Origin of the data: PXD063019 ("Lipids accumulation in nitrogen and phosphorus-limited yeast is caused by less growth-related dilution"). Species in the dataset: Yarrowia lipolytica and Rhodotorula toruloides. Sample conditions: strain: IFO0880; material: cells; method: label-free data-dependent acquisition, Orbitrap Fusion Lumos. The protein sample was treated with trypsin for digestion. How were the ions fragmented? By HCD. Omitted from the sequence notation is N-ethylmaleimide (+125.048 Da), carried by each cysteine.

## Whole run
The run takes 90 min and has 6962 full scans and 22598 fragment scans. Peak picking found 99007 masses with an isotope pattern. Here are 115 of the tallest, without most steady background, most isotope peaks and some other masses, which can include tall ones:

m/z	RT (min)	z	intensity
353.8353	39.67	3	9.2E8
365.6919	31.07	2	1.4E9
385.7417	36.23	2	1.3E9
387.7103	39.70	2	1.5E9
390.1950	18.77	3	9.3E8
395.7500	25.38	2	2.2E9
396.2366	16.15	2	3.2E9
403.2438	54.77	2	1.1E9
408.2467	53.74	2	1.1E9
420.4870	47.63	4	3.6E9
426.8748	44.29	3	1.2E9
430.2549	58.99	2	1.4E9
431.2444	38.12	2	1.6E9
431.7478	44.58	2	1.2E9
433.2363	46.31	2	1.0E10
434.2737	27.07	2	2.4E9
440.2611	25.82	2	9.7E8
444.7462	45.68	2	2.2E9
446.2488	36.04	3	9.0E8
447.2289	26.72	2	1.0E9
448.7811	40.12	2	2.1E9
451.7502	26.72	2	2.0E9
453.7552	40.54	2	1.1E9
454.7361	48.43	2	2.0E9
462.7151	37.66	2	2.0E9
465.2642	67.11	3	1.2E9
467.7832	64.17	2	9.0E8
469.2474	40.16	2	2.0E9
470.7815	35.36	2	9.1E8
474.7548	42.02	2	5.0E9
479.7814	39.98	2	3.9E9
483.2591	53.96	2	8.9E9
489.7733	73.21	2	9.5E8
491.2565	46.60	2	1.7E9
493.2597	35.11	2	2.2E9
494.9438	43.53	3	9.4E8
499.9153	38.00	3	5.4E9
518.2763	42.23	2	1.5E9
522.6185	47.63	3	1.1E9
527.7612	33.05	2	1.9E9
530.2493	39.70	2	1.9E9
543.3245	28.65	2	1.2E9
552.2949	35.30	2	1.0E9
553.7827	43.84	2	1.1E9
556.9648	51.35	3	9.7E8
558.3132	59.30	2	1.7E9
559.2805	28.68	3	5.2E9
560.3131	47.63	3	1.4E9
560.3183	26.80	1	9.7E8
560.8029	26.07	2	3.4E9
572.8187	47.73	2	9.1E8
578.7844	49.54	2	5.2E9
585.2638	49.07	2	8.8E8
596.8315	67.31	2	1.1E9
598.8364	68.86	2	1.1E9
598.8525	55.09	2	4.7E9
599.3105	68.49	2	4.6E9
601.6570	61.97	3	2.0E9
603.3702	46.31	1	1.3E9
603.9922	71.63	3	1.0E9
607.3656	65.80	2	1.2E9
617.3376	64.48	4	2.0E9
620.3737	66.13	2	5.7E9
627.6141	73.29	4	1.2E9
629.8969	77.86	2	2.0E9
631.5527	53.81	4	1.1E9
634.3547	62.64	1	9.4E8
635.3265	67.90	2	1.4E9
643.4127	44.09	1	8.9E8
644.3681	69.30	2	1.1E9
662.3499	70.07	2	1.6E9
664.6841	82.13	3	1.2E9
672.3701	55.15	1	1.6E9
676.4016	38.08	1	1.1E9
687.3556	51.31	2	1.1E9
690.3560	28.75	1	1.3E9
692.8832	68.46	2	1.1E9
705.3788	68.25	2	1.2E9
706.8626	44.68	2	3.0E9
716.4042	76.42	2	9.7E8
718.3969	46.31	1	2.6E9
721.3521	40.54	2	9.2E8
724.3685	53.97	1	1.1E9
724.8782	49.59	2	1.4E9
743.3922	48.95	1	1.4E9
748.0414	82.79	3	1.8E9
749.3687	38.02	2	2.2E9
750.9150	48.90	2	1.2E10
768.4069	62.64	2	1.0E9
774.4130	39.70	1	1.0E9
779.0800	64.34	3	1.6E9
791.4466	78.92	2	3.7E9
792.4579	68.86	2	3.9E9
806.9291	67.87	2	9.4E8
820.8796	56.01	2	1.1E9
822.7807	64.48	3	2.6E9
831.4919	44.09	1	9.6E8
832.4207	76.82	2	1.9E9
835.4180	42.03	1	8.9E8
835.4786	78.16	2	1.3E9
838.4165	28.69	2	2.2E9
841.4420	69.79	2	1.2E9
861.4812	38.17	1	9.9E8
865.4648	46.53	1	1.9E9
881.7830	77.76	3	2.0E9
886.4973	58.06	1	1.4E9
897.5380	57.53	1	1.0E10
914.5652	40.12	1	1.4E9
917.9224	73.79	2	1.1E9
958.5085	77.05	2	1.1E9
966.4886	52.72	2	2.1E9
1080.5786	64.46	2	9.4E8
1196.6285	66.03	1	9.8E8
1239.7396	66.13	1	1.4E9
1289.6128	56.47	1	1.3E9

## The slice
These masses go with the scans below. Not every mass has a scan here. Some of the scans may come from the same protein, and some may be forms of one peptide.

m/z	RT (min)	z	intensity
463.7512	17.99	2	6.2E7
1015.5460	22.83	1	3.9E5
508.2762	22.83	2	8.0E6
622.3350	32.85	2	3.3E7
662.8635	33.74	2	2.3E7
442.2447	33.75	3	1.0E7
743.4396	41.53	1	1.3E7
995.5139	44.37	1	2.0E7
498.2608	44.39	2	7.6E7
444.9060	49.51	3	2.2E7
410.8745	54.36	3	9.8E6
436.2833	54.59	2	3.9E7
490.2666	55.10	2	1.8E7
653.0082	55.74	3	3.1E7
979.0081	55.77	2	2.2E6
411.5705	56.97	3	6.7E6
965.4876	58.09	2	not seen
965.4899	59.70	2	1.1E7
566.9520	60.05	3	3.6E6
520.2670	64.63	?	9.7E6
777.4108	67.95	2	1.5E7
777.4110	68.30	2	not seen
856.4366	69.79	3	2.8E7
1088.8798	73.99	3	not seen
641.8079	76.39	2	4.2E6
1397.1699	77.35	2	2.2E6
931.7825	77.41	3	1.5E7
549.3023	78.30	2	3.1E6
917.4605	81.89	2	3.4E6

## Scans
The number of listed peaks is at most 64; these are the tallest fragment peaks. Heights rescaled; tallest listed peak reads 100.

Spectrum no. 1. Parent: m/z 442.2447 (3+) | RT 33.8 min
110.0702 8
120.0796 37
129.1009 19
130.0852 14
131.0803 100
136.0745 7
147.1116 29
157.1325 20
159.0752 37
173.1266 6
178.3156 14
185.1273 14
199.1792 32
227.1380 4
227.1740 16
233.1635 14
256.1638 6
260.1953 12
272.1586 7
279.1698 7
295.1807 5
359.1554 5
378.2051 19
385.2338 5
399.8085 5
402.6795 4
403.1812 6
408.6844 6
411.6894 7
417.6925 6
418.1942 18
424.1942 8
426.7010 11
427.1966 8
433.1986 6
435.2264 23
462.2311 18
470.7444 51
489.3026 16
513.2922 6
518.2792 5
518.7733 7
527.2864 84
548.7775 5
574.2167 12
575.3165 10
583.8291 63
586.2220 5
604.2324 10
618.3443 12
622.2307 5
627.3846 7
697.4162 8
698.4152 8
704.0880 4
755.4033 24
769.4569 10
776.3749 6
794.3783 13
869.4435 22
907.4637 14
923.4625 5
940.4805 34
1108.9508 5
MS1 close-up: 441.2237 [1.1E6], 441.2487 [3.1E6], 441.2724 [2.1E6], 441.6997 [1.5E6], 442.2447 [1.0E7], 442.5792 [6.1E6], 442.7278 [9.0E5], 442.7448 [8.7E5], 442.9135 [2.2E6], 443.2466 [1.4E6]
Top candidate: SALLANHETQLK (confident)
Source protein: U3 small nucleolar RNA-associated protein 10 (FGENESH: predicted gene_13.77, A0A0K3CT51)
Fragment assignments: [(110.0702, "Imm-H"), (129.1009, "y1-H2O"), (130.0852, "y1-NH3"), (131.0803, "a2"), (147.1116, "y1"), (157.1325, "int AL-CO"), (159.0752, "b2"), (185.1273, "int AL"), (199.1792, "int LL-CO"), (227.1740, "int LL"), (260.1953, "y2"), (272.1586, "b3"), (359.1554, "int ETQ"), (378.2051, "y6²⁺"), (435.2264, "y7²⁺"), (462.2311, "y8-NH3²⁺"), (470.7444, "y8²⁺"), (489.3026, "y4"), (518.2792, "y9-H2O²⁺"), (518.7733, "y9-NH3²⁺"), (527.2864, "y9²⁺"), (575.3165, "y10-NH3²⁺"), (583.8291, "y10²⁺"), (618.3443, "y5"), (755.4033, "y6"), (869.4435, "y7"), (923.4625, "y8-NH3"), (940.4805, "y8")]

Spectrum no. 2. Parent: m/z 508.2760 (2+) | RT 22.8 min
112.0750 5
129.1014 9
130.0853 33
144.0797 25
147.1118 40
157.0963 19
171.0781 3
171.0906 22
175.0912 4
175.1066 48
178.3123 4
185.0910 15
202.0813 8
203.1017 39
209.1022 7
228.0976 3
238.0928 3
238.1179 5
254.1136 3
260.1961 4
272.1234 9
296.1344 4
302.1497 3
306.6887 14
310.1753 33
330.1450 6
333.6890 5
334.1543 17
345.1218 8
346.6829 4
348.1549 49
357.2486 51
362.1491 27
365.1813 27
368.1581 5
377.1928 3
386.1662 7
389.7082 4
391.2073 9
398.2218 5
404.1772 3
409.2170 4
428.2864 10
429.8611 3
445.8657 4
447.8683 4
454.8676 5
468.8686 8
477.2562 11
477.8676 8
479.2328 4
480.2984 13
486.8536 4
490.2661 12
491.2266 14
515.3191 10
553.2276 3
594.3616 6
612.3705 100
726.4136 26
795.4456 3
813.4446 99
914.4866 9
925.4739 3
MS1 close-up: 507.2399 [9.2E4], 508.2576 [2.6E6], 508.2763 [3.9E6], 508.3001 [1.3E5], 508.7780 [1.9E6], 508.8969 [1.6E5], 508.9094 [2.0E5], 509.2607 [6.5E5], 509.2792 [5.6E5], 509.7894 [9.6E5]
Top candidate: TTSNPSAPLK (confident)
Source protein: Mitochondrial PGP phosphatase-domain containing protein (AAT19DRAFT_10900, A0A2S9ZYD4)
Fragment assignments: [(129.1014, "y1-H2O"), (130.0853, "y1-NH3"), (147.1118, "y1"), (175.1066, "a2"), (185.0910, "b2-H2O"), (202.0813, "int SN"), (203.1017, "b2"), (260.1961, "y2"), (272.1234, "b3-H2O"), (306.6887, "y6²⁺"), (357.2486, "y3"), (386.1662, "b4-H2O"), (398.2218, "y8-H2O²⁺"), (404.1772, "b4"), (428.2864, "y4"), (515.3191, "y5"), (594.3616, "y6-H2O"), (612.3705, "y6"), (726.4136, "y7"), (813.4446, "y8"), (914.4866, "y9")]

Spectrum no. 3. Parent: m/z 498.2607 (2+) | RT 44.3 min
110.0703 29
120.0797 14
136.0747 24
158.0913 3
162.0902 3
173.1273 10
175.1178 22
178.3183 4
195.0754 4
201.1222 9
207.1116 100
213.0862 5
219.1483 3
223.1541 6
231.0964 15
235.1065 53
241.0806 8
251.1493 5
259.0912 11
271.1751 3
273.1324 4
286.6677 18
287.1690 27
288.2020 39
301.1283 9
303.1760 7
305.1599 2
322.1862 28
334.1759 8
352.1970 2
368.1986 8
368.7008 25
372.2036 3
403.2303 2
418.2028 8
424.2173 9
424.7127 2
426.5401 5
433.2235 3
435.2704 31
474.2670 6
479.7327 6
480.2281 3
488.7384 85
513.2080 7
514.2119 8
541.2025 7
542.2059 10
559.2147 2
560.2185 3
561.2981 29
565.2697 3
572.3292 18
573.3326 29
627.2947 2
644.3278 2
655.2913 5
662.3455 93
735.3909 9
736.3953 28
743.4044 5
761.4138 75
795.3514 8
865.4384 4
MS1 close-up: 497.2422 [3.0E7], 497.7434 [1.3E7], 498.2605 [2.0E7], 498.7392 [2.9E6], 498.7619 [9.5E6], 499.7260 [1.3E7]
Top candidate: SFVTSADLR (confident)
Source protein: PROCN (NUC071) domain-domain containing protein (AAT19DRAFT_15176, A0A2T0A6H1)
Fragment assignments: [(120.0797, "Imm-F"), (158.0913, "y1-NH3"), (173.1273, "int VT-CO"), (175.1178, "y1"), (201.1222, "int VT"), (207.1116, "a2"), (235.1065, "b2"), (271.1751, "y2-NH3"), (288.2020, "y2"), (334.1759, "b3"), (372.2036, "y7-H2O²⁺"), (403.2303, "y3"), (474.2670, "y4"), (561.2981, "y5"), (644.3278, "y6-H2O"), (662.3455, "y6"), (743.4044, "y7-H2O"), (761.4138, "y7")]

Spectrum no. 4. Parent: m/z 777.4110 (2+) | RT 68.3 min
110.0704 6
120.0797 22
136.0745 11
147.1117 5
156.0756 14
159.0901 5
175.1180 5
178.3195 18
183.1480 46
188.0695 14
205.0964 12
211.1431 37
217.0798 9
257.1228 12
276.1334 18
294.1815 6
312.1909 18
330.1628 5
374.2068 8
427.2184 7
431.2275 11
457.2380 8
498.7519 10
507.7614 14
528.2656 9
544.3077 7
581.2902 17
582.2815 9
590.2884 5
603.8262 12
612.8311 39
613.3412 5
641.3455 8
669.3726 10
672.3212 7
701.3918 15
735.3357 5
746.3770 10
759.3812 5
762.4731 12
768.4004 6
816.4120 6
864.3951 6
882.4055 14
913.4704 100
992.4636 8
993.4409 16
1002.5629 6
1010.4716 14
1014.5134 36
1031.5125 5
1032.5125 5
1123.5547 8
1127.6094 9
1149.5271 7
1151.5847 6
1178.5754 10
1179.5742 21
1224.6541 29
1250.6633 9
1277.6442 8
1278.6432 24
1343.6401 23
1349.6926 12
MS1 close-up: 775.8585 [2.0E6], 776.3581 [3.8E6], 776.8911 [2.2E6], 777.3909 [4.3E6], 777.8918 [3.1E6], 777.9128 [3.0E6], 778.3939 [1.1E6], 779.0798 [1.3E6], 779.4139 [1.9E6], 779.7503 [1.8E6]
Top candidate: TDLPLTPN[+0.9840]GENIIR (confident)
Source protein: BY PROTMAP: gi|472587357|gb|EMS24856.1| phosphoglycerate mutase [Rhodosporidium toruloides NP11] gi|647401286|emb|CDR47414.1| RHTO0S14e03422g1_1 [Rhodosporidium toruloides] (FGENESH: predicted gene_2.641, A0A0K3CEI9)
Fragment assignments: [(175.1180, "y1"), (217.0798, "b2"), (294.1815, "int PLT-H2O"), (312.1909, "int PLT"), (330.1628, "b3"), (427.2184, "b4"), (457.2380, "y8²⁺"), (498.7519, "y9-H2O²⁺"), (507.7614, "y9²⁺"), (581.2902, "int PLTPN[+0.9840]G"), (603.8262, "y11-H2O²⁺"), (612.8311, "y11²⁺"), (641.3455, "b6"), (669.3726, "y12²⁺"), (701.3918, "y6"), (768.4004, "precursor-H2O²⁺"), (816.4120, "y7"), (913.4704, "y8"), (1014.5134, "y9"), (1127.6094, "y10"), (1224.6541, "y11")]

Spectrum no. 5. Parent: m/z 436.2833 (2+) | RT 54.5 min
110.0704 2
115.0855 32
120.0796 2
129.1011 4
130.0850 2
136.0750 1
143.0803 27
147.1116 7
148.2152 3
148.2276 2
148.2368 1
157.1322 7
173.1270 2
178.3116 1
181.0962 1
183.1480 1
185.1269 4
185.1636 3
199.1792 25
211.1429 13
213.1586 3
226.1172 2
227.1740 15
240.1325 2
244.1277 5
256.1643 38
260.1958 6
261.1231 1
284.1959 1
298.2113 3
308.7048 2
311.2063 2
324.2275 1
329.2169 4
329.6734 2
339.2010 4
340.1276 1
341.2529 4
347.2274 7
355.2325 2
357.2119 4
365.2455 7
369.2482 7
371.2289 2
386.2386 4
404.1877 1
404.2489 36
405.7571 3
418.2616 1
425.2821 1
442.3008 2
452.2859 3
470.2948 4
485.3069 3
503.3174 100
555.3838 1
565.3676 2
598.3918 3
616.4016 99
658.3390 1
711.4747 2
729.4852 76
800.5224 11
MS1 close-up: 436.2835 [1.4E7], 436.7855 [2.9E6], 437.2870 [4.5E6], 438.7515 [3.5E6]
Top candidate: AALLVGSLK (leaning); else AALLVGSIK (doubtful)
Mass alone cannot separate the I and L versions.
Source protein: U3 small nucleolar RNA-associated protein 10 (FGENESH: predicted gene_13.77, A0A0K3CT51)
Fragment assignments under the best match: [(115.0855, "a2"), (129.1011, "y1-H2O"), (130.0850, "y1-NH3"), (143.0803, "b2"), (147.1116, "y1"), (157.1322, "int AL-CO"), (185.1269, "int AL"), (185.1636, "int LV-CO"), (199.1792, "int LL-CO"), (213.1586, "int LV"), (226.1172, "int VGS-H2O"), (227.1740, "int LL"), (244.1277, "int VGS"), (256.1643, "b3"), (260.1958, "y2"), (298.2113, "int ALL"), (308.7048, "y6²⁺"), (329.2169, "y3-H2O"), (341.2529, "a4"), (347.2274, "y3"), (357.2119, "int LVGS"), (365.2455, "y7²⁺"), (369.2482, "b4"), (386.2386, "y4-H2O"), (404.2489, "y4"), (485.3069, "y5-H2O"), (503.3174, "y5"), (598.3918, "y6-H2O"), (616.4016, "y6"), (711.4747, "y7-H2O"), (729.4852, "y7"), (800.5224, "y8")]

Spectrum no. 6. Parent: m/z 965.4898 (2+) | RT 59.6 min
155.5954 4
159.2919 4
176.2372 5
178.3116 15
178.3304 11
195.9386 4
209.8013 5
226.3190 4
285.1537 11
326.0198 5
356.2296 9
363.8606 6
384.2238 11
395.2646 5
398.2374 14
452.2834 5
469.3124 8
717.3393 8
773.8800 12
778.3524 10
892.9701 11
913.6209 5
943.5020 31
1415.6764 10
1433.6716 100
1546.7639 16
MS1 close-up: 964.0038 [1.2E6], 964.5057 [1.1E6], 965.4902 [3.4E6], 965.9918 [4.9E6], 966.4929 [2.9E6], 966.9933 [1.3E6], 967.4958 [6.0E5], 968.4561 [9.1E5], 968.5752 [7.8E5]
Top candidate: GVGAVLPTTADAVTAETNDK (tentative)
Source protein: U3 small nucleolar RNA-associated protein 10 (FGENESH: predicted gene_13.77, A0A0K3CT51), if the peptide is right
Fragment assignments: [(285.1537, "b4"), (356.2296, "a5"), (384.2238, "b5"), (717.3393, "y14²⁺"), (773.8800, "y15²⁺"), (778.3524, "y7"), (1415.6764, "y14-H2O"), (1433.6716, "y14"), (1546.7639, "y15")]

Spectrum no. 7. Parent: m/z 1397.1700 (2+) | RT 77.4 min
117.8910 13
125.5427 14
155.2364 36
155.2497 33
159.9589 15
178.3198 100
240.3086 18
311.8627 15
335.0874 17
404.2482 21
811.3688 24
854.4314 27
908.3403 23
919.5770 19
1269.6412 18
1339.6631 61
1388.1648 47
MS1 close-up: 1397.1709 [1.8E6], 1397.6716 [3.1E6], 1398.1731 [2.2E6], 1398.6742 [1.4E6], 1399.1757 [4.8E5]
Top candidate: DQYYQLIYGALRPENDYTGEGTVK (tentative)
Source protein: DNA-directed RNA polymerase subunit (AAT19DRAFT_8942, A0A2T0AIQ4), if the peptide is right
Fragment assignments: [(404.2482, "y4"), (811.3688, "b6"), (854.4314, "y8"), (1339.6631, "y23²⁺"), (1388.1648, "precursor-H2O²⁺")]

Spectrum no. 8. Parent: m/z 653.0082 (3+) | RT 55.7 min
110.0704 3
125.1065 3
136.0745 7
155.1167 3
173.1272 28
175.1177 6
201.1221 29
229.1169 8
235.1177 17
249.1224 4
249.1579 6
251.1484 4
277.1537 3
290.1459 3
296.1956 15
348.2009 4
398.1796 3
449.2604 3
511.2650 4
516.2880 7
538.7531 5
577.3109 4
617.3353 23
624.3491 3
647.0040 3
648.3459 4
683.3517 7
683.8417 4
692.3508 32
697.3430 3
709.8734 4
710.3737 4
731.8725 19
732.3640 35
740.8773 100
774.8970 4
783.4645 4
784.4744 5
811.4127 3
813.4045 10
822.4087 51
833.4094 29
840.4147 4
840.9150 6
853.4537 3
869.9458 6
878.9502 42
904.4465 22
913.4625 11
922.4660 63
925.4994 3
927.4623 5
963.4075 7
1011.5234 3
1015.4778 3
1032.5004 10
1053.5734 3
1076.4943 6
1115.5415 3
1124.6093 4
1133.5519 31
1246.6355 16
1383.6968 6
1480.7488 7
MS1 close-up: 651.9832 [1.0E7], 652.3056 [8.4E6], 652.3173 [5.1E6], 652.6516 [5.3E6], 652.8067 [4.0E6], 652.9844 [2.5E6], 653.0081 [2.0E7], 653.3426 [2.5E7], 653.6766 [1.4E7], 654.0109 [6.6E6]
Top candidate: LSIYPHLTQATDTNNIR (confident)
Source protein: G protein alpha subunit (FGENESH: predicted gene_9.290, A0A0K3CJE4)
Fragment assignments: [(110.0704, "Imm-H"), (136.0745, "Imm-Y"), (173.1272, "a2"), (175.1177, "y1"), (201.1221, "b2"), (235.1177, "int PH"), (249.1579, "int IY-CO"), (251.1484, "int HL"), (277.1537, "int IY"), (296.1956, "b3-H2O"), (348.2009, "int PHL"), (398.1796, "int YPH"), (511.2650, "int IYPH"), (516.2880, "y4"), (577.3109, "int PHLTQ"), (617.3353, "y5"), (647.0040, "precursor-H2O³⁺"), (648.3459, "int PHLTQA"), (683.3517, "y12-H2O²⁺"), (683.8417, "y12-NH3²⁺"), (692.3508, "y12²⁺"), (731.8725, "y13-H2O²⁺"), (732.3640, "y6"), (740.8773, "y13²⁺"), (813.4045, "y14-H2O²⁺"), (822.4087, "y14²⁺"), (833.4094, "y7"), (869.9458, "y15-H2O²⁺"), (878.9502, "y15²⁺"), (904.4465, "y8"), (913.4625, "y16-H2O²⁺"), (922.4660, "y16²⁺"), (1015.4778, "y9-NH3"), (1032.5004, "y9"), (1053.5734, "b9"), (1115.5415, "y10-H2O"), (1124.6093, "b10"), (1133.5519, "y10"), (1246.6355, "y11"), (1383.6968, "y12"), (1480.7488, "y13")]

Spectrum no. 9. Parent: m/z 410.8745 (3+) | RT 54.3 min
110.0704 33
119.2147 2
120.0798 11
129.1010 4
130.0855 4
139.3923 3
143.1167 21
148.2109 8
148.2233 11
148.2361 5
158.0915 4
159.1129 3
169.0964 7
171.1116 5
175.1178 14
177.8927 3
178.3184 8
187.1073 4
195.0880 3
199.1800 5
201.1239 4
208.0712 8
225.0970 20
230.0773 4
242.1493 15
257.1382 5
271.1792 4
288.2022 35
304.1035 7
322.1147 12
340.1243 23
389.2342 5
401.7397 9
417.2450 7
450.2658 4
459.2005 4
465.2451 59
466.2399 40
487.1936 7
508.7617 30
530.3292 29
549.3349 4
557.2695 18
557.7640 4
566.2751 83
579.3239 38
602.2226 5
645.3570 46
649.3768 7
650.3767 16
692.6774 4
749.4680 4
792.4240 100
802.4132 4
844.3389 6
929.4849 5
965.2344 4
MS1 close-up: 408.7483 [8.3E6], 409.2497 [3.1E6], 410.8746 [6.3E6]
Top candidate: VDSHFDLELR (confident)
Source protein: PROCN (NUC071) domain-domain containing protein (AAT19DRAFT_15176, A0A2T0A6H1)
Fragment assignments: [(110.0704, "Imm-H"), (120.0798, "Imm-F"), (158.0915, "y1-NH3"), (175.1178, "y1"), (187.1073, "a2"), (225.0970, "int SH"), (271.1792, "y2-NH3"), (288.2022, "y2"), (322.1147, "int DSH-H2O"), (340.1243, "int DSH"), (417.2450, "y3"), (465.2451, "y7²⁺"), (487.1936, "int DSHF"), (508.7617, "y8²⁺"), (530.3292, "y4"), (557.2695, "y9-H2O²⁺"), (557.7640, "y9-NH3²⁺"), (566.2751, "y9²⁺"), (645.3570, "y5"), (792.4240, "y6"), (929.4849, "y7")]

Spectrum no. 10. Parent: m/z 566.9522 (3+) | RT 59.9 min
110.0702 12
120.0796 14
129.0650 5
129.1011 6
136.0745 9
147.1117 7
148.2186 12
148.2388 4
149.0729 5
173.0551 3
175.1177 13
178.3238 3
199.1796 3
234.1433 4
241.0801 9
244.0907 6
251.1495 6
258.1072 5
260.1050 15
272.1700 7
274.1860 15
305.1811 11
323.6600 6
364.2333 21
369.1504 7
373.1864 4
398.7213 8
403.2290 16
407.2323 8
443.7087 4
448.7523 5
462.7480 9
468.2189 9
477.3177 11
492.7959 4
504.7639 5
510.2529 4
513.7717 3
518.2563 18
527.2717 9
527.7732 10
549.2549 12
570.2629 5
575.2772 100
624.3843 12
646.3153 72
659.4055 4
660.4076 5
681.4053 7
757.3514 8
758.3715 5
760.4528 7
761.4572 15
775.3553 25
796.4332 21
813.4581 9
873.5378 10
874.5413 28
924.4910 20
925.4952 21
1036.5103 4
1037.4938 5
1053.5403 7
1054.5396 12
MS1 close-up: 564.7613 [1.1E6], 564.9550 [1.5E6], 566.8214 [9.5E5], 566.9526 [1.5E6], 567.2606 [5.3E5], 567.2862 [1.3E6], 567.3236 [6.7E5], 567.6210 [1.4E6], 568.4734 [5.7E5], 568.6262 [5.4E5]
Top candidate: LLHLFGDQEAGDEVR (confident)
Source protein: RHTO0S12e04214g1_1 (RHTO0S_12e04214g, A0A061BEU1)
Fragment assignments: [(110.0702, "Imm-H"), (120.0796, "Imm-F"), (129.0650, "int AG"), (173.0551, "int GD"), (175.1177, "y1"), (199.1796, "a2"), (244.0907, "int DQ"), (251.1495, "int LH"), (258.1072, "int QE"), (274.1860, "y2"), (323.6600, "y6²⁺"), (364.2333, "b3"), (398.7213, "b7²⁺"), (403.2290, "y3"), (462.7480, "b8²⁺"), (477.3177, "b4"), (518.2563, "y4"), (527.2717, "b9²⁺"), (527.7732, "b9²⁺ iso1"), (575.2772, "y5"), (624.3843, "b5"), (646.3153, "y6"), (681.4053, "b6"), (757.3514, "y7-H2O"), (775.3553, "y7"), (796.4332, "b7"), (924.4910, "b8"), (925.4952, "b8 iso1"), (1036.5103, "b9-NH3"), (1053.5403, "b9")]

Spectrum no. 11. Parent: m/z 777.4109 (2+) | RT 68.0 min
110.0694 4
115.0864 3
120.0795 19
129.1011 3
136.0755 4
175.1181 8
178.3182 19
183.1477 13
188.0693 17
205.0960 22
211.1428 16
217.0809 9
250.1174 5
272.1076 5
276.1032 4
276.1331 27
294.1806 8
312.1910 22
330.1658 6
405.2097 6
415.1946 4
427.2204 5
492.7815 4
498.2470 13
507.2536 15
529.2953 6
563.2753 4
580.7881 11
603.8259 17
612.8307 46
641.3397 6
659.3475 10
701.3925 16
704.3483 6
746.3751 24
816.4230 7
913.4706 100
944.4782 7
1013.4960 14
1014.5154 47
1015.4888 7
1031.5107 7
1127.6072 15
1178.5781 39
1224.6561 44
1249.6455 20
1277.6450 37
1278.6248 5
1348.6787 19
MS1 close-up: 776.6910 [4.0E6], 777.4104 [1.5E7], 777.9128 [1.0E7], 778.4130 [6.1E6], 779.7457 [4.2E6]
Same precursor as scan 4 and at about the same time. Shared peaks include that scan's y1, y6, y7, y8, y9, y10, y11 and y11²⁺.
Top candidate: TDLPLTPN[+0.9840]GENIIR (confident)
Source protein: BY PROTMAP: gi|472587357|gb|EMS24856.1| phosphoglycerate mutase [Rhodosporidium toruloides NP11] gi|647401286|emb|CDR47414.1| RHTO0S14e03422g1_1 [Rhodosporidium toruloides] (FGENESH: predicted gene_2.641, A0A0K3CEI9)
Fragment assignments: [(175.1181, "y1"), (183.1477, "int LP-CO"), (211.1428, "int LP"), (217.0809, "b2"), (294.1806, "int PLT-H2O"), (312.1910, "int PLT"), (330.1658, "b3"), (427.2204, "b4"), (603.8259, "y11-H2O²⁺"), (612.8307, "y11²⁺"), (641.3397, "b6"), (701.3925, "y6"), (816.4230, "y7"), (913.4706, "y8"), (1014.5154, "y9"), (1127.6072, "y10"), (1224.6561, "y11")]

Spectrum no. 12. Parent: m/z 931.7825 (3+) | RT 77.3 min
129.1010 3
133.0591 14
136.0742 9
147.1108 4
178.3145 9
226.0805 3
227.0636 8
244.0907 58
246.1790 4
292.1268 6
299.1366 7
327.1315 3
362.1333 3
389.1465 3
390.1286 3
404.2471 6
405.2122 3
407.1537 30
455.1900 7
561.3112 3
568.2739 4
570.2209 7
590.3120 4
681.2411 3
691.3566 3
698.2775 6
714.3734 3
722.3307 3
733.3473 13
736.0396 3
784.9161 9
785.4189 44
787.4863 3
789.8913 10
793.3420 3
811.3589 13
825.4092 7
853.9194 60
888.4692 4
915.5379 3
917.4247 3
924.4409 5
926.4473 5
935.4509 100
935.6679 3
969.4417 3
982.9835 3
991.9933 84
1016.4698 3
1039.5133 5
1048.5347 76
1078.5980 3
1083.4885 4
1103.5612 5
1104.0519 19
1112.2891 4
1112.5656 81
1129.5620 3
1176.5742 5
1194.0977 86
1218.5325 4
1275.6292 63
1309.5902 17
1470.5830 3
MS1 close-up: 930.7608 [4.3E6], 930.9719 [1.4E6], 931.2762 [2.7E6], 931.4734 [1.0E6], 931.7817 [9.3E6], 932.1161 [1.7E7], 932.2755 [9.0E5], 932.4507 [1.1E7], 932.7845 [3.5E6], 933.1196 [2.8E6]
Top candidate: DQYYQLIYGALRPENDYTGEGTVK (confident)
Source protein: DNA-directed RNA polymerase subunit (AAT19DRAFT_8942, A0A2T0AIQ4)
Fragment assignments: [(129.1010, "y1-H2O"), (136.0742, "Imm-Y"), (147.1108, "y1"), (226.0805, "b2-H2O"), (227.0636, "b2-NH3"), (244.0907, "b2"), (246.1790, "y2"), (292.1268, "int QY"), (299.1366, "int YY-CO"), (327.1315, "int YY"), (389.1465, "b3-H2O"), (390.1286, "b3-NH3"), (404.2471, "y4"), (405.2122, "int YQL"), (407.1537, "b3"), (455.1900, "int QYY"), (568.2739, "int YYQL"), (570.2209, "b4"), (590.3120, "y6"), (681.2411, "b5-NH3"), (691.3566, "y7"), (698.2775, "b5"), (733.3473, "y13²⁺"), (789.8913, "y14²⁺"), (793.3420, "b6-H2O"), (811.3589, "b6"), (825.4092, "y15²⁺"), (853.9194, "y16²⁺"), (924.4409, "b7"), (926.4473, "y17-H2O²⁺"), (935.4509, "y17²⁺"), (969.4417, "y9"), (982.9835, "y18-H2O²⁺"), (991.9933, "y18²⁺"), (1039.5133, "y19-H2O²⁺"), (1048.5347, "y19²⁺"), (1083.4885, "y10"), (1103.5612, "y20-H2O²⁺"), (1104.0519, "y20-NH3²⁺"), (1112.5656, "y20²⁺"), (1194.0977, "y21²⁺"), (1275.6292, "y22²⁺"), (1309.5902, "y12")]

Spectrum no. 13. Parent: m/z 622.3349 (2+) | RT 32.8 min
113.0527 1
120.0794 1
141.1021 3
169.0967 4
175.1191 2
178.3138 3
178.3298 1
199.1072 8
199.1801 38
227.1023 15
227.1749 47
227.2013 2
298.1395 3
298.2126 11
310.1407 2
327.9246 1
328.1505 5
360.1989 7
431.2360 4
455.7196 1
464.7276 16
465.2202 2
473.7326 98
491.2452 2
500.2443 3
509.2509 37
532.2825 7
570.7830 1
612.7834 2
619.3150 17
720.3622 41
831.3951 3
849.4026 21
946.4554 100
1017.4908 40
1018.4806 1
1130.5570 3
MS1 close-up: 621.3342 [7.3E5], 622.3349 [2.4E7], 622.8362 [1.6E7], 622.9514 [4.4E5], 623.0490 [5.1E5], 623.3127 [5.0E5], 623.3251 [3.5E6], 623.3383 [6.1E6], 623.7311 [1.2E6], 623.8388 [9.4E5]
Top candidate: LLAPETSTAGQR (confident)
Source protein: DNA-directed RNA polymerase subunit (AAT19DRAFT_8942, A0A2T0AIQ4)
Fragment assignments: [(141.1021, "int AP-CO"), (169.0967, "int AP"), (175.1191, "y1"), (199.1072, "int PE-CO"), (199.1801, "a2"), (227.1023, "int PE"), (227.1749, "b2"), (298.1395, "int APE"), (298.2126, "b3"), (310.1407, "int PET-H2O"), (328.1505, "int PET"), (360.1989, "y3"), (431.2360, "y4"), (464.7276, "y9-H2O²⁺"), (465.2202, "y9-NH3²⁺"), (473.7326, "y9²⁺"), (500.2443, "y10-H2O²⁺"), (509.2509, "y10²⁺"), (532.2825, "y5"), (619.3150, "y6"), (720.3622, "y7"), (831.3951, "y8-H2O"), (849.4026, "y8"), (946.4554, "y9"), (1017.4908, "y10")]

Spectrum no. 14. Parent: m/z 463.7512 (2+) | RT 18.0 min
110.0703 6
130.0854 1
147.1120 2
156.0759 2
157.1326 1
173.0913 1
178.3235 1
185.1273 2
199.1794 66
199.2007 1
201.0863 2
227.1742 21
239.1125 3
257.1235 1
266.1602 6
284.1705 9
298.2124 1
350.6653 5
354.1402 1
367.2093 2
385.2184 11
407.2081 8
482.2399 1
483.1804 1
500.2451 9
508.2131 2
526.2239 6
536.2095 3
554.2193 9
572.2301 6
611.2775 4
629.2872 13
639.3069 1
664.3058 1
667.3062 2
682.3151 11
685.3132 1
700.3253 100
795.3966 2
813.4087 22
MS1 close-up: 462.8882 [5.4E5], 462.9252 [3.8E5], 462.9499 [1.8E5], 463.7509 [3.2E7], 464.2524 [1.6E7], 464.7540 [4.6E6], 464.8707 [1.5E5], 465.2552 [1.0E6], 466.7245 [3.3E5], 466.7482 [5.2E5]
Top candidate: LLAEDTHK (confident)
Source protein: Peptidase S9, prolyl oligopeptidase (FGENESH: predicted gene_3.39, A0A0K3CAQ3)
Fragment assignments: [(110.0703, "Imm-H"), (130.0854, "y1-NH3"), (147.1120, "y1"), (157.1326, "int LA-CO"), (173.0913, "int AE-CO"), (185.1273, "int LA"), (199.1794, "a2"), (201.0863, "int AE"), (227.1742, "b2"), (239.1125, "int TH"), (266.1602, "y2-H2O"), (284.1705, "y2"), (298.2124, "b3"), (350.6653, "y6²⁺"), (354.1402, "int DTH"), (367.2093, "y3-H2O"), (385.2184, "y3"), (407.2081, "y7²⁺"), (482.2399, "y4-H2O"), (483.1804, "int EDTH"), (500.2451, "y4"), (611.2775, "y5-H2O"), (629.2872, "y5"), (682.3151, "y6-H2O"), (700.3253, "y6"), (795.3966, "y7-H2O"), (813.4087, "y7")]

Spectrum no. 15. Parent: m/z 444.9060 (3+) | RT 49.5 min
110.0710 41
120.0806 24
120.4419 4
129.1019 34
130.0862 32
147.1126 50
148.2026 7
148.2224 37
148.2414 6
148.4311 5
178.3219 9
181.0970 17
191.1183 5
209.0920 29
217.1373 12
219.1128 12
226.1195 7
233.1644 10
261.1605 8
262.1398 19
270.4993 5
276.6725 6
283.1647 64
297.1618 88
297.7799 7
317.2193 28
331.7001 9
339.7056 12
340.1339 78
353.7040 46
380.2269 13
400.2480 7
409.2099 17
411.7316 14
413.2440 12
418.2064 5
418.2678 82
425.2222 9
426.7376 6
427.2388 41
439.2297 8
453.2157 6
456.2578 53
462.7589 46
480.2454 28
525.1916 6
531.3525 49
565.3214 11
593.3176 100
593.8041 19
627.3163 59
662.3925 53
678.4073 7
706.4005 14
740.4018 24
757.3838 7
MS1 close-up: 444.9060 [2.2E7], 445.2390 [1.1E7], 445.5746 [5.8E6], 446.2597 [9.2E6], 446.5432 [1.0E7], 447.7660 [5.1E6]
Top candidate: REIGHLFAFDK (confident)
Source protein: RHTO0S02e05754g1_1 (FGENESH: predicted gene_8.310, A0A061AHU5)
Fragment assignments: [(110.0710, "Imm-H"), (120.0806, "Imm-F"), (129.1019, "y1-H2O"), (130.0862, "y1-NH3"), (147.1126, "y1"), (191.1183, "b3-H2O²⁺"), (219.1128, "int FA"), (233.1644, "int LF-CO"), (261.1605, "int LF"), (262.1398, "y2"), (297.1618, "b5²⁺"), (353.7040, "b6²⁺"), (409.2099, "y3"), (427.2388, "b7²⁺"), (439.2297, "y7²⁺"), (456.2578, "b4"), (462.7589, "b8²⁺"), (480.2454, "y4"), (565.3214, "a5"), (593.3176, "b5"), (593.8041, "b10²⁺"), (627.3163, "y5"), (678.4073, "a6"), (706.4005, "b6"), (740.4018, "y6")]

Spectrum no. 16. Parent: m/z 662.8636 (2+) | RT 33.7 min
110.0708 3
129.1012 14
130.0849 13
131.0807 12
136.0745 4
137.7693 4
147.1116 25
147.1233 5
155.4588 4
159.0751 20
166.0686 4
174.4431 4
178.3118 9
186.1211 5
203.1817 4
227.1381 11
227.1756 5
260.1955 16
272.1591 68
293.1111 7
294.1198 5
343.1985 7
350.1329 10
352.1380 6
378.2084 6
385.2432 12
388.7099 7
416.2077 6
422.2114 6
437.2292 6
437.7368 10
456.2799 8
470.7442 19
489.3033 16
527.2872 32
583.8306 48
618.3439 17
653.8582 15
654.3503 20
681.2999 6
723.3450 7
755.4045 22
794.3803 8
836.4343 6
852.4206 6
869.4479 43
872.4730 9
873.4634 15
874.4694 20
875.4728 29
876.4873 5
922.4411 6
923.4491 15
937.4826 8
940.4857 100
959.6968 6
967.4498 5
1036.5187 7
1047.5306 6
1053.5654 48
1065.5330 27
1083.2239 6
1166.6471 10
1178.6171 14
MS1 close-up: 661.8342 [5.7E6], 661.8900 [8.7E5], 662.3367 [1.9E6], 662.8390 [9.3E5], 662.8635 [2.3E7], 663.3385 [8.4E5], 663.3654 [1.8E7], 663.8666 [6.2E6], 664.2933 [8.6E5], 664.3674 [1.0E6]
Same neutral mass as scan 1, at another charge and at about the same time. Shared peaks include scan 1's y5, y6, y6²⁺, y7, y8, y8²⁺, y9²⁺ and y10²⁺.
Top candidate: SALLANHETQLK (confident)
Source protein: U3 small nucleolar RNA-associated protein 10 (FGENESH: predicted gene_13.77, A0A0K3CT51)
Fragment assignments: [(110.0708, "Imm-H"), (129.1012, "y1-H2O"), (130.0849, "y1-NH3"), (131.0807, "a2"), (147.1116, "y1"), (159.0751, "b2"), (227.1756, "int LL"), (260.1955, "y2"), (272.1591, "b3"), (343.1985, "int TQL"), (378.2084, "y6²⁺"), (385.2432, "b4"), (456.2799, "b5"), (470.7442, "y8²⁺"), (489.3033, "y4"), (527.2872, "y9²⁺"), (583.8306, "y10²⁺"), (618.3439, "y5"), (653.8582, "precursor-H2O²⁺"), (654.3503, "precursor-NH3²⁺"), (755.4045, "y6"), (836.4343, "b8"), (852.4206, "y7-NH3"), (869.4479, "y7"), (923.4491, "y8-NH3"), (937.4826, "b9"), (940.4857, "y8"), (1047.5306, "b10-H2O"), (1053.5654, "y9"), (1065.5330, "b10"), (1166.6471, "y10"), (1178.6171, "b11")]

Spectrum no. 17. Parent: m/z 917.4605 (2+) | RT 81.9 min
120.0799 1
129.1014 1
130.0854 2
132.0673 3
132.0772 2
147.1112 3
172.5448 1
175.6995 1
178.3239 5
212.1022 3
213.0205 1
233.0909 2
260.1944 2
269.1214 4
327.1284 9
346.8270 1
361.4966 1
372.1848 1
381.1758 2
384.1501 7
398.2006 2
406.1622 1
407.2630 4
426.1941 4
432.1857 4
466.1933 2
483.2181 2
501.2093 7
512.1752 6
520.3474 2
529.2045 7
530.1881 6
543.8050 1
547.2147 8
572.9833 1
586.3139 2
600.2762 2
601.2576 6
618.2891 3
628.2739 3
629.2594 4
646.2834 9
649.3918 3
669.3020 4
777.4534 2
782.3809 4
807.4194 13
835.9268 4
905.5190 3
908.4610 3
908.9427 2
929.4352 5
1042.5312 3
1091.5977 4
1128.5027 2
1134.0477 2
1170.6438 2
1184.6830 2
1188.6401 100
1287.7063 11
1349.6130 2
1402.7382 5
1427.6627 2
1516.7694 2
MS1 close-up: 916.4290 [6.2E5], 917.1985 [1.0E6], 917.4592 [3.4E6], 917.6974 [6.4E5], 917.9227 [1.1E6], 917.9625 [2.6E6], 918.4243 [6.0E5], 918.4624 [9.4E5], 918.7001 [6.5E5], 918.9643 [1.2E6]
Top candidate: YGPNDVPWQQELFLK (confident)
Source protein: BY PROTMAP: gi|342320632|gb|EGU12571.1| Endoplasmic reticulum Ca-transporting P-type ATPase [Rhodotorula glutinis ATCC 204091] (FGENESH: predicted gene_1.103, A0A0K3C6G6)
Fragment assignments: [(120.0799, "Imm-F"), (129.1014, "y1-H2O"), (130.0854, "y1-NH3"), (147.1112, "y1"), (212.1022, "int PN"), (260.1944, "y2"), (327.1284, "int PND"), (384.1501, "int GPND"), (407.2630, "y3"), (432.1857, "b4"), (520.3474, "y4"), (529.2045, "b5-H2O"), (530.1881, "b5-NH3"), (547.2147, "b5"), (586.3139, "y9-NH3²⁺"), (618.2891, "a6"), (628.2739, "b6-H2O"), (629.2594, "b6-NH3"), (646.2834, "b6"), (649.3918, "y5"), (669.3020, "int PWQQE"), (777.4534, "y6"), (782.3809, "int PWQQEL"), (807.4194, "y13²⁺"), (835.9268, "y14²⁺"), (905.5190, "y7"), (908.4610, "precursor-H2O²⁺"), (908.9427, "precursor-NH3²⁺"), (1091.5977, "y8"), (1170.6438, "y9-H2O"), (1188.6401, "y9"), (1287.7063, "y10"), (1402.7382, "y11"), (1427.6627, "b12"), (1516.7694, "y12")]

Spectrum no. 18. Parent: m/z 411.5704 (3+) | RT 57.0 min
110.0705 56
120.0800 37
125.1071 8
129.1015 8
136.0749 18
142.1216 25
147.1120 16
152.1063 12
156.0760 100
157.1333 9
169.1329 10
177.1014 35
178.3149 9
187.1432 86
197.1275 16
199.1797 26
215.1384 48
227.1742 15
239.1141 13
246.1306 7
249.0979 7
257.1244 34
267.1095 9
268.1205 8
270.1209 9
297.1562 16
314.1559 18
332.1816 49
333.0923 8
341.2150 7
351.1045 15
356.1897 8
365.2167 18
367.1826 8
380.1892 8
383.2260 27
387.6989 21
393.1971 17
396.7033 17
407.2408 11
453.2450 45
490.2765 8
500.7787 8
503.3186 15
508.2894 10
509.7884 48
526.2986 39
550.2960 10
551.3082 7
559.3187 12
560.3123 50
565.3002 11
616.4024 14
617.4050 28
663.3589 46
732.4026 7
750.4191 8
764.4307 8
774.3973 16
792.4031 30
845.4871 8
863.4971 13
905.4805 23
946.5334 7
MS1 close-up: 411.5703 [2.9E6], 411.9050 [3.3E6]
Top candidate: LTLLEHGLVTH (confident)
Source protein: DNA-directed RNA polymerase subunit (AAT19DRAFT_8942, A0A2T0AIQ4)
Fragment assignments: [(110.0705, "Imm-H"), (156.0760, "y1"), (187.1432, "a2"), (197.1275, "b2-H2O"), (199.1797, "int LL-CO"), (215.1384, "b2"), (227.1742, "int LL"), (239.1141, "y2-H2O"), (249.0979, "int EH-H2O"), (257.1244, "y2"), (267.1095, "int EH"), (332.1816, "y6²⁺"), (356.1897, "y3"), (387.6989, "y7-H2O²⁺"), (396.7033, "y7²⁺"), (407.2408, "int HGLV"), (453.2450, "y8²⁺"), (500.7787, "y9-H2O²⁺"), (508.2894, "y5-H2O"), (509.7884, "y9²⁺"), (526.2986, "y5"), (551.3082, "y10-H2O²⁺"), (560.3123, "y10²⁺"), (663.3589, "y6"), (764.4307, "b7"), (774.3973, "y7-H2O"), (792.4031, "y7"), (905.4805, "y8")]

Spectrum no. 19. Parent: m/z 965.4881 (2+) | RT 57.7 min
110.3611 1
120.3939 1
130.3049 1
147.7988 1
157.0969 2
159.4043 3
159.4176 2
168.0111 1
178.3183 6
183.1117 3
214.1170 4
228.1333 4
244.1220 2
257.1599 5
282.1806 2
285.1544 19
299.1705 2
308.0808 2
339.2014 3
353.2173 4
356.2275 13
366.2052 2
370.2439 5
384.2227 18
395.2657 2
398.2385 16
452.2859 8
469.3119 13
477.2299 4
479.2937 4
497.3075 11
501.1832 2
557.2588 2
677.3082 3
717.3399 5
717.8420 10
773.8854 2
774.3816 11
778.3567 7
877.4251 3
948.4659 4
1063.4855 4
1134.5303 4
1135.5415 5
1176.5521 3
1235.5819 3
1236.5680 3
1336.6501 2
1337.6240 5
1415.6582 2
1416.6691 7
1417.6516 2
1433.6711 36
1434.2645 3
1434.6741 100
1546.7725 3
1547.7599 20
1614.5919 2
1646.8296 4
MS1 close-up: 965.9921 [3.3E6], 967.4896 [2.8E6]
Top candidate: GVGAVLPTTADAVTAETNDK (confident)
Source protein: U3 small nucleolar RNA-associated protein 10 (FGENESH: predicted gene_13.77, A0A0K3CT51)
Fragment assignments: [(157.0969, "b2"), (214.1170, "b3"), (228.1333, "int VGA"), (257.1599, "a4"), (285.1544, "b4"), (356.2275, "a5"), (384.2227, "b5"), (469.3119, "a6"), (477.2299, "y4"), (479.2937, "b6-H2O"), (497.3075, "b6"), (557.2588, "int PTTADA"), (677.3082, "y6"), (717.3399, "y14²⁺"), (773.8854, "y15²⁺"), (778.3567, "y7"), (877.4251, "y8"), (948.4659, "y9"), (1063.4855, "y10"), (1134.5303, "y11"), (1135.5415, "y11 iso1"), (1235.5819, "y12"), (1415.6582, "y14-H2O"), (1433.6711, "y14"), (1546.7725, "y15")]

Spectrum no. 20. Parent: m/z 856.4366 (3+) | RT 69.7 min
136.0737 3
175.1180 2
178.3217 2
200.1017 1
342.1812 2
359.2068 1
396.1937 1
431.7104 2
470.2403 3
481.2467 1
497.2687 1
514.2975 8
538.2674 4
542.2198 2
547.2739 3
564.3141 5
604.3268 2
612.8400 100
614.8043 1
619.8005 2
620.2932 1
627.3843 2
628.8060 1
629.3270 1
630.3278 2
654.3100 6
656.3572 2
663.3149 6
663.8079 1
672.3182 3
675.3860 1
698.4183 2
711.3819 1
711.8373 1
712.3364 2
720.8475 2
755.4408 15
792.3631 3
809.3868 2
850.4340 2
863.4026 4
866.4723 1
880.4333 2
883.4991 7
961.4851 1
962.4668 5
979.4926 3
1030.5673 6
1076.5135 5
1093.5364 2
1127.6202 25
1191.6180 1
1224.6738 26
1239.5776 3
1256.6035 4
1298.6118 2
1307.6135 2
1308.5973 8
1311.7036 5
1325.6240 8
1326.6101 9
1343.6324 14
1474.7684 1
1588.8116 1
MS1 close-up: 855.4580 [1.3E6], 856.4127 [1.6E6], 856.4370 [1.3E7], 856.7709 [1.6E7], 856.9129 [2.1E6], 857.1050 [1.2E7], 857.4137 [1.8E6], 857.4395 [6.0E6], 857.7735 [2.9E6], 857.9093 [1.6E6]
Top candidate: QGSSQALHAVNYSPPFQGALPLER (confident)
Source protein: TauD/TfdA-like domain-containing protein (FGENESH: predicted gene_6.505, A0A0K3CGJ8)
Fragment assignments: [(136.0737, "Imm-Y"), (175.1180, "y1"), (200.1017, "int QA"), (342.1812, "int PPF"), (396.1937, "b8-H2O²⁺"), (431.7104, "b9-H2O²⁺"), (470.2403, "int PPFQ"), (481.2467, "b10-H2O²⁺"), (497.2687, "y4-NH3"), (514.2975, "y4"), (538.2674, "b11-H2O²⁺"), (542.2198, "b6-NH3"), (547.2739, "b11²⁺"), (564.3141, "y10²⁺"), (604.3268, "y11-NH3²⁺"), (612.8400, "y11²⁺"), (619.8005, "b12-H2O²⁺"), (620.2932, "b12-NH3²⁺"), (627.3843, "y5"), (628.8060, "b12²⁺"), (656.3572, "y12²⁺"), (663.3149, "b13-H2O²⁺"), (663.8079, "b13-NH3²⁺"), (698.4183, "y6"), (711.8373, "b14-H2O²⁺"), (712.3364, "b14-NH3²⁺"), (720.8475, "b14²⁺"), (755.4408, "y7"), (792.3631, "b8-NH3"), (809.3868, "b8"), (850.4340, "precursor-H2O³⁺"), (863.4026, "b9-NH3"), (866.4723, "y8-NH3"), (880.4333, "b9"), (883.4991, "y8"), (961.4851, "b10-H2O"), (962.4668, "b10-NH3"), (979.4926, "b10"), (1030.5673, "y9"), (1076.5135, "b11-NH3"), (1093.5364, "b11"), (1127.6202, "y10"), (1191.6180, "y22²⁺"), (1224.6738, "y11"), (1239.5776, "b12-NH3"), (1256.6035, "b12"), (1311.7036, "y12"), (1325.6240, "b13-H2O"), (1326.6101, "b13-NH3"), (1343.6324, "b13"), (1474.7684, "y13"), (1588.8116, "y14")]

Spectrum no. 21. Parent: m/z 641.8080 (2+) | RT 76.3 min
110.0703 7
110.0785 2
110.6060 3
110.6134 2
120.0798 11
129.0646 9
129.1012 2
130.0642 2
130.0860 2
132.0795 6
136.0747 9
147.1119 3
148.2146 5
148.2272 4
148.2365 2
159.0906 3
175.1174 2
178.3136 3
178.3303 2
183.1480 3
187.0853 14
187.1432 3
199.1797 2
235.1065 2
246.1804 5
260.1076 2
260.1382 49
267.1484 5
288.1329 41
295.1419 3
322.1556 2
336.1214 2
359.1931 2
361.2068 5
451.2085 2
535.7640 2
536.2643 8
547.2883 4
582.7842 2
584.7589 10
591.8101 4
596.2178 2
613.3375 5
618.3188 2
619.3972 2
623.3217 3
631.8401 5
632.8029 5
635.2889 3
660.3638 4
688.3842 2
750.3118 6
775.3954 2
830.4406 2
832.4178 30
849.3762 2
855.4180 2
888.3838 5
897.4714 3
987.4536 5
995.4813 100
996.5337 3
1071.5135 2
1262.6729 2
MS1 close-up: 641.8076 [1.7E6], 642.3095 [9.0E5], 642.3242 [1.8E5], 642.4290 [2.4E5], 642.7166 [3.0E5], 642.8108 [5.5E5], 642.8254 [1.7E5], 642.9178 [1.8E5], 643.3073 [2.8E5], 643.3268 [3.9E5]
Top candidate: TWYGDLWDVK (confident)
Source protein: TauD/TfdA-like domain-containing protein (FGENESH: predicted gene_6.505, A0A0K3CGJ8)
Fragment assignments: [(129.1012, "y1-H2O"), (130.0860, "y1-NH3"), (136.0747, "Imm-Y"), (147.1119, "y1"), (159.0906, "Imm-W"), (246.1804, "y2"), (260.1382, "a2"), (288.1329, "b2"), (361.2068, "y3"), (547.2883, "y4"), (632.8029, "precursor-H2O²⁺"), (660.3638, "y5"), (775.3954, "y6"), (832.4178, "y7"), (995.4813, "y8")]

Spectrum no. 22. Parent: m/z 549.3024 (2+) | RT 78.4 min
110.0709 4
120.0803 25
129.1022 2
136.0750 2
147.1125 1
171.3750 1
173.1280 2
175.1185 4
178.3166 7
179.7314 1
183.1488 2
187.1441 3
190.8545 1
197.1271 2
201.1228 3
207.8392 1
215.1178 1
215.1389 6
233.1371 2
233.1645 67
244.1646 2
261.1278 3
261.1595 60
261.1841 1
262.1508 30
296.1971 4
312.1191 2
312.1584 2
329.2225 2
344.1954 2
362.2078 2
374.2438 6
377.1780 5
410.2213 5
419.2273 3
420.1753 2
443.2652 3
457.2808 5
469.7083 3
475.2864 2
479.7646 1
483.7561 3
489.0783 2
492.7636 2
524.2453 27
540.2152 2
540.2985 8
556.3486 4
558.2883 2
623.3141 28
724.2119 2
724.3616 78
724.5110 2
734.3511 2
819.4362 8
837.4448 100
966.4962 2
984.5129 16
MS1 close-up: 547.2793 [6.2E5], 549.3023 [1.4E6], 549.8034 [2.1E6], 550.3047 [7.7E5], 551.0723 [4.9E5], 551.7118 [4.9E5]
Top candidate: LFLTVFDSR (confident)
Source protein: U3 small nucleolar RNA-associated protein 10 (FGENESH: predicted gene_13.77, A0A0K3CT51)
Fragment assignments: [(120.0803, "Imm-F"), (173.1280, "int TV-CO"), (175.1185, "y1"), (187.1441, "int LT-CO"), (197.1271, "int LT-H2O"), (201.1228, "int TV"), (215.1389, "int LT"), (233.1645, "a2"), (261.1595, "b2"), (262.1508, "y2"), (312.1584, "y5²⁺"), (344.1954, "int FLT-H2O"), (362.2078, "int FLT"), (374.2438, "b3"), (377.1780, "y3"), (410.2213, "y7-H2O²⁺"), (419.2273, "y7²⁺"), (457.2808, "b4-H2O"), (475.2864, "b4"), (483.7561, "y8-H2O²⁺"), (492.7636, "y8²⁺"), (524.2453, "y4"), (540.2985, "precursor-H2O²⁺"), (556.3486, "b5-H2O"), (623.3141, "y5"), (724.3616, "y6"), (819.4362, "y7-H2O"), (837.4448, "y7"), (966.4962, "y8-H2O"), (984.5129, "y8")]

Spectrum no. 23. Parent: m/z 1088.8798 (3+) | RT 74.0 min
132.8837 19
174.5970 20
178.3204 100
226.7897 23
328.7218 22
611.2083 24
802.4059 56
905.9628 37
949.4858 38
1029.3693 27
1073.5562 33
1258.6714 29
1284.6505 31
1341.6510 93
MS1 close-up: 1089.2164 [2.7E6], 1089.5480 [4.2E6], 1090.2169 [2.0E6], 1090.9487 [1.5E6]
Top candidate: IRQTNVQEGEAGGITQQIGATYFPMDAIQK (tentative)
Source protein: Eukaryotic translation initiation factor 5B (FGENESH: predicted gene_5.522, A0A0K3CIQ8), if the peptide is right
Fragment assignments: [(802.4059, "y7"), (905.9628, "b17²⁺"), (949.4858, "y8"), (1284.6505, "y11"), (1341.6510, "y12")]

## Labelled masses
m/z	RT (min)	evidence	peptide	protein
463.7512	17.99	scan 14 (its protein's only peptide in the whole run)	LLAEDTHK	Peptidase S9, prolyl oligopeptidase (A0A0K3CAQ3) (rests on one peptide)
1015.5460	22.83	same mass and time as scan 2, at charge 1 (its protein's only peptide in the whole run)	TTSNPSAPLK	Mitochondrial PGP phosphatase-domain containing protein (A0A2S9ZYD4) (rests on one peptide)
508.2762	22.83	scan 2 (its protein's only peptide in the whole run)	TTSNPSAPLK	Mitochondrial PGP phosphatase-domain containing protein (A0A2S9ZYD4) (rests on one peptide)
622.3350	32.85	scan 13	LLAPETSTAGQR	DNA-directed RNA polymerase subunit (A0A2T0AIQ4)
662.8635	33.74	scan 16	SALLANHETQLK	U3 small nucleolar RNA-associated protein 10 (A0A0K3CT51)
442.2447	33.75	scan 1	SALLANHETQLK	U3 small nucleolar RNA-associated protein 10 (A0A0K3CT51)
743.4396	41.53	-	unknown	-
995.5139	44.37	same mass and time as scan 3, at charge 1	SFVTSADLR	PROCN (NUC071) domain-domain containing protein (A0A2T0A6H1)
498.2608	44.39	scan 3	SFVTSADLR	PROCN (NUC071) domain-domain containing protein (A0A2T0A6H1)
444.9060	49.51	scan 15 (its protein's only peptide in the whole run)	REIGHLFAFDK	RHTO0S02e05754g1_1 (A0A061AHU5) (rests on one peptide)
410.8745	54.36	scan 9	VDSHFDLELR	PROCN (NUC071) domain-domain containing protein (A0A2T0A6H1)
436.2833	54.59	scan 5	AALLVGSLK (I or L uncertain)	U3 small nucleolar RNA-associated protein 10 (A0A0K3CT51)
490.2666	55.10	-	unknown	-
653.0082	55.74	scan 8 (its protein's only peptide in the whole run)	LSIYPHLTQATDTNNIR	G protein alpha subunit (A0A0K3CJE4) (rests on one peptide)
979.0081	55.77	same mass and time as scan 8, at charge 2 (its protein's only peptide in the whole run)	LSIYPHLTQATDTNNIR	G protein alpha subunit (A0A0K3CJE4) (rests on one peptide)
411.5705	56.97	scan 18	LTLLEHGLVTH	DNA-directed RNA polymerase subunit (A0A2T0AIQ4)
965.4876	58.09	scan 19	GVGAVLPTTADAVTAETNDK	U3 small nucleolar RNA-associated protein 10 (A0A0K3CT51)
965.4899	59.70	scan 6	GVGAVLPTTADAVTAETNDK (uncertain)	U3 small nucleolar RNA-associated protein 10 (A0A0K3CT51), if the peptide is right
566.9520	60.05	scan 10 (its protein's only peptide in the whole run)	LLHLFGDQEAGDEVR	RHTO0S12e04214g1_1 (A0A061BEU1) (rests on one peptide)
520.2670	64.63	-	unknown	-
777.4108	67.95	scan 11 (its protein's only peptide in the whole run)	TDLPLTPN[+0.9840]GENIIR	BY PROTMAP: gi|472587357|gb|EMS24856.1| phosphoglycerate mutase [Rhodosporidium toruloides NP11] gi|647401286|emb|CDR47414.1| RHTO0S14e03422g1_1 [Rhodosporidium toruloides] (A0A0K3CEI9) (rests on one peptide)
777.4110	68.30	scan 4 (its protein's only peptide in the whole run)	TDLPLTPN[+0.9840]GENIIR	BY PROTMAP: gi|472587357|gb|EMS24856.1| phosphoglycerate mutase [Rhodosporidium toruloides NP11] gi|647401286|emb|CDR47414.1| RHTO0S14e03422g1_1 [Rhodosporidium toruloides] (A0A0K3CEI9) (rests on one peptide)
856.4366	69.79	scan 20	QGSSQALHAVNYSPPFQGALPLER	TauD/TfdA-like domain-containing protein (A0A0K3CGJ8)
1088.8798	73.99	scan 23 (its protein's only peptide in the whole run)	IRQTNVQEGEAGGITQQIGATYFPMDAIQK (uncertain)	Eukaryotic translation initiation factor 5B (A0A0K3CIQ8), if the peptide is right (rests on one peptide)
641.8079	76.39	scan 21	TWYGDLWDVK	TauD/TfdA-like domain-containing protein (A0A0K3CGJ8)
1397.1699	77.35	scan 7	DQYYQLIYGALRPENDYTGEGTVK (uncertain)	DNA-directed RNA polymerase subunit (A0A2T0AIQ4), if the peptide is right
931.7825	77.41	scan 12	DQYYQLIYGALRPENDYTGEGTVK	DNA-directed RNA polymerase subunit (A0A2T0AIQ4)
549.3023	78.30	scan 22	LFLTVFDSR	U3 small nucleolar RNA-associated protein 10 (A0A0K3CT51)
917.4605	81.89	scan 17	YGPNDVPWQQELFLK	BY PROTMAP: gi|342320632|gb|EGU12571.1| Endoplasmic reticulum Ca-transporting P-type ATPase [Rhodotorula glutinis ATCC 204091] (A0A0K3C6G6)

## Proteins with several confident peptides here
- Scans 1, 5, 16, 19 and 22: 4 peptides of U3 small nucleolar RNA-associated protein 10 (FGENESH: predicted gene_13.77, A0A0K3CT51). These scans cover residues 641-660, 779-787, 1843-1851 and 2020-2031 of its 2114 residues. Scan 6 may belong here too.
- Scans 3 and 9: 2 peptides of PROCN (NUC071) domain-domain containing protein (AAT19DRAFT_15176, A0A2T0A6H1). These scans cover residues 663-672 and 2100-2108 of its 2321 residues.
- Scans 12, 13 and 18: 3 peptides of DNA-directed RNA polymerase subunit (AAT19DRAFT_8942, A0A2T0AIQ4). These scans cover residues 123-133, 632-643 and 779-802 of its 1782 residues. Scan 7 may belong here too.
- Scans 20 and 21: 2 peptides of TauD/TfdA-like domain-containing protein (FGENESH: predicted gene_6.505, A0A0K3CGJ8). These scans cover residues 268-277 and 373-396 of its 509 residues.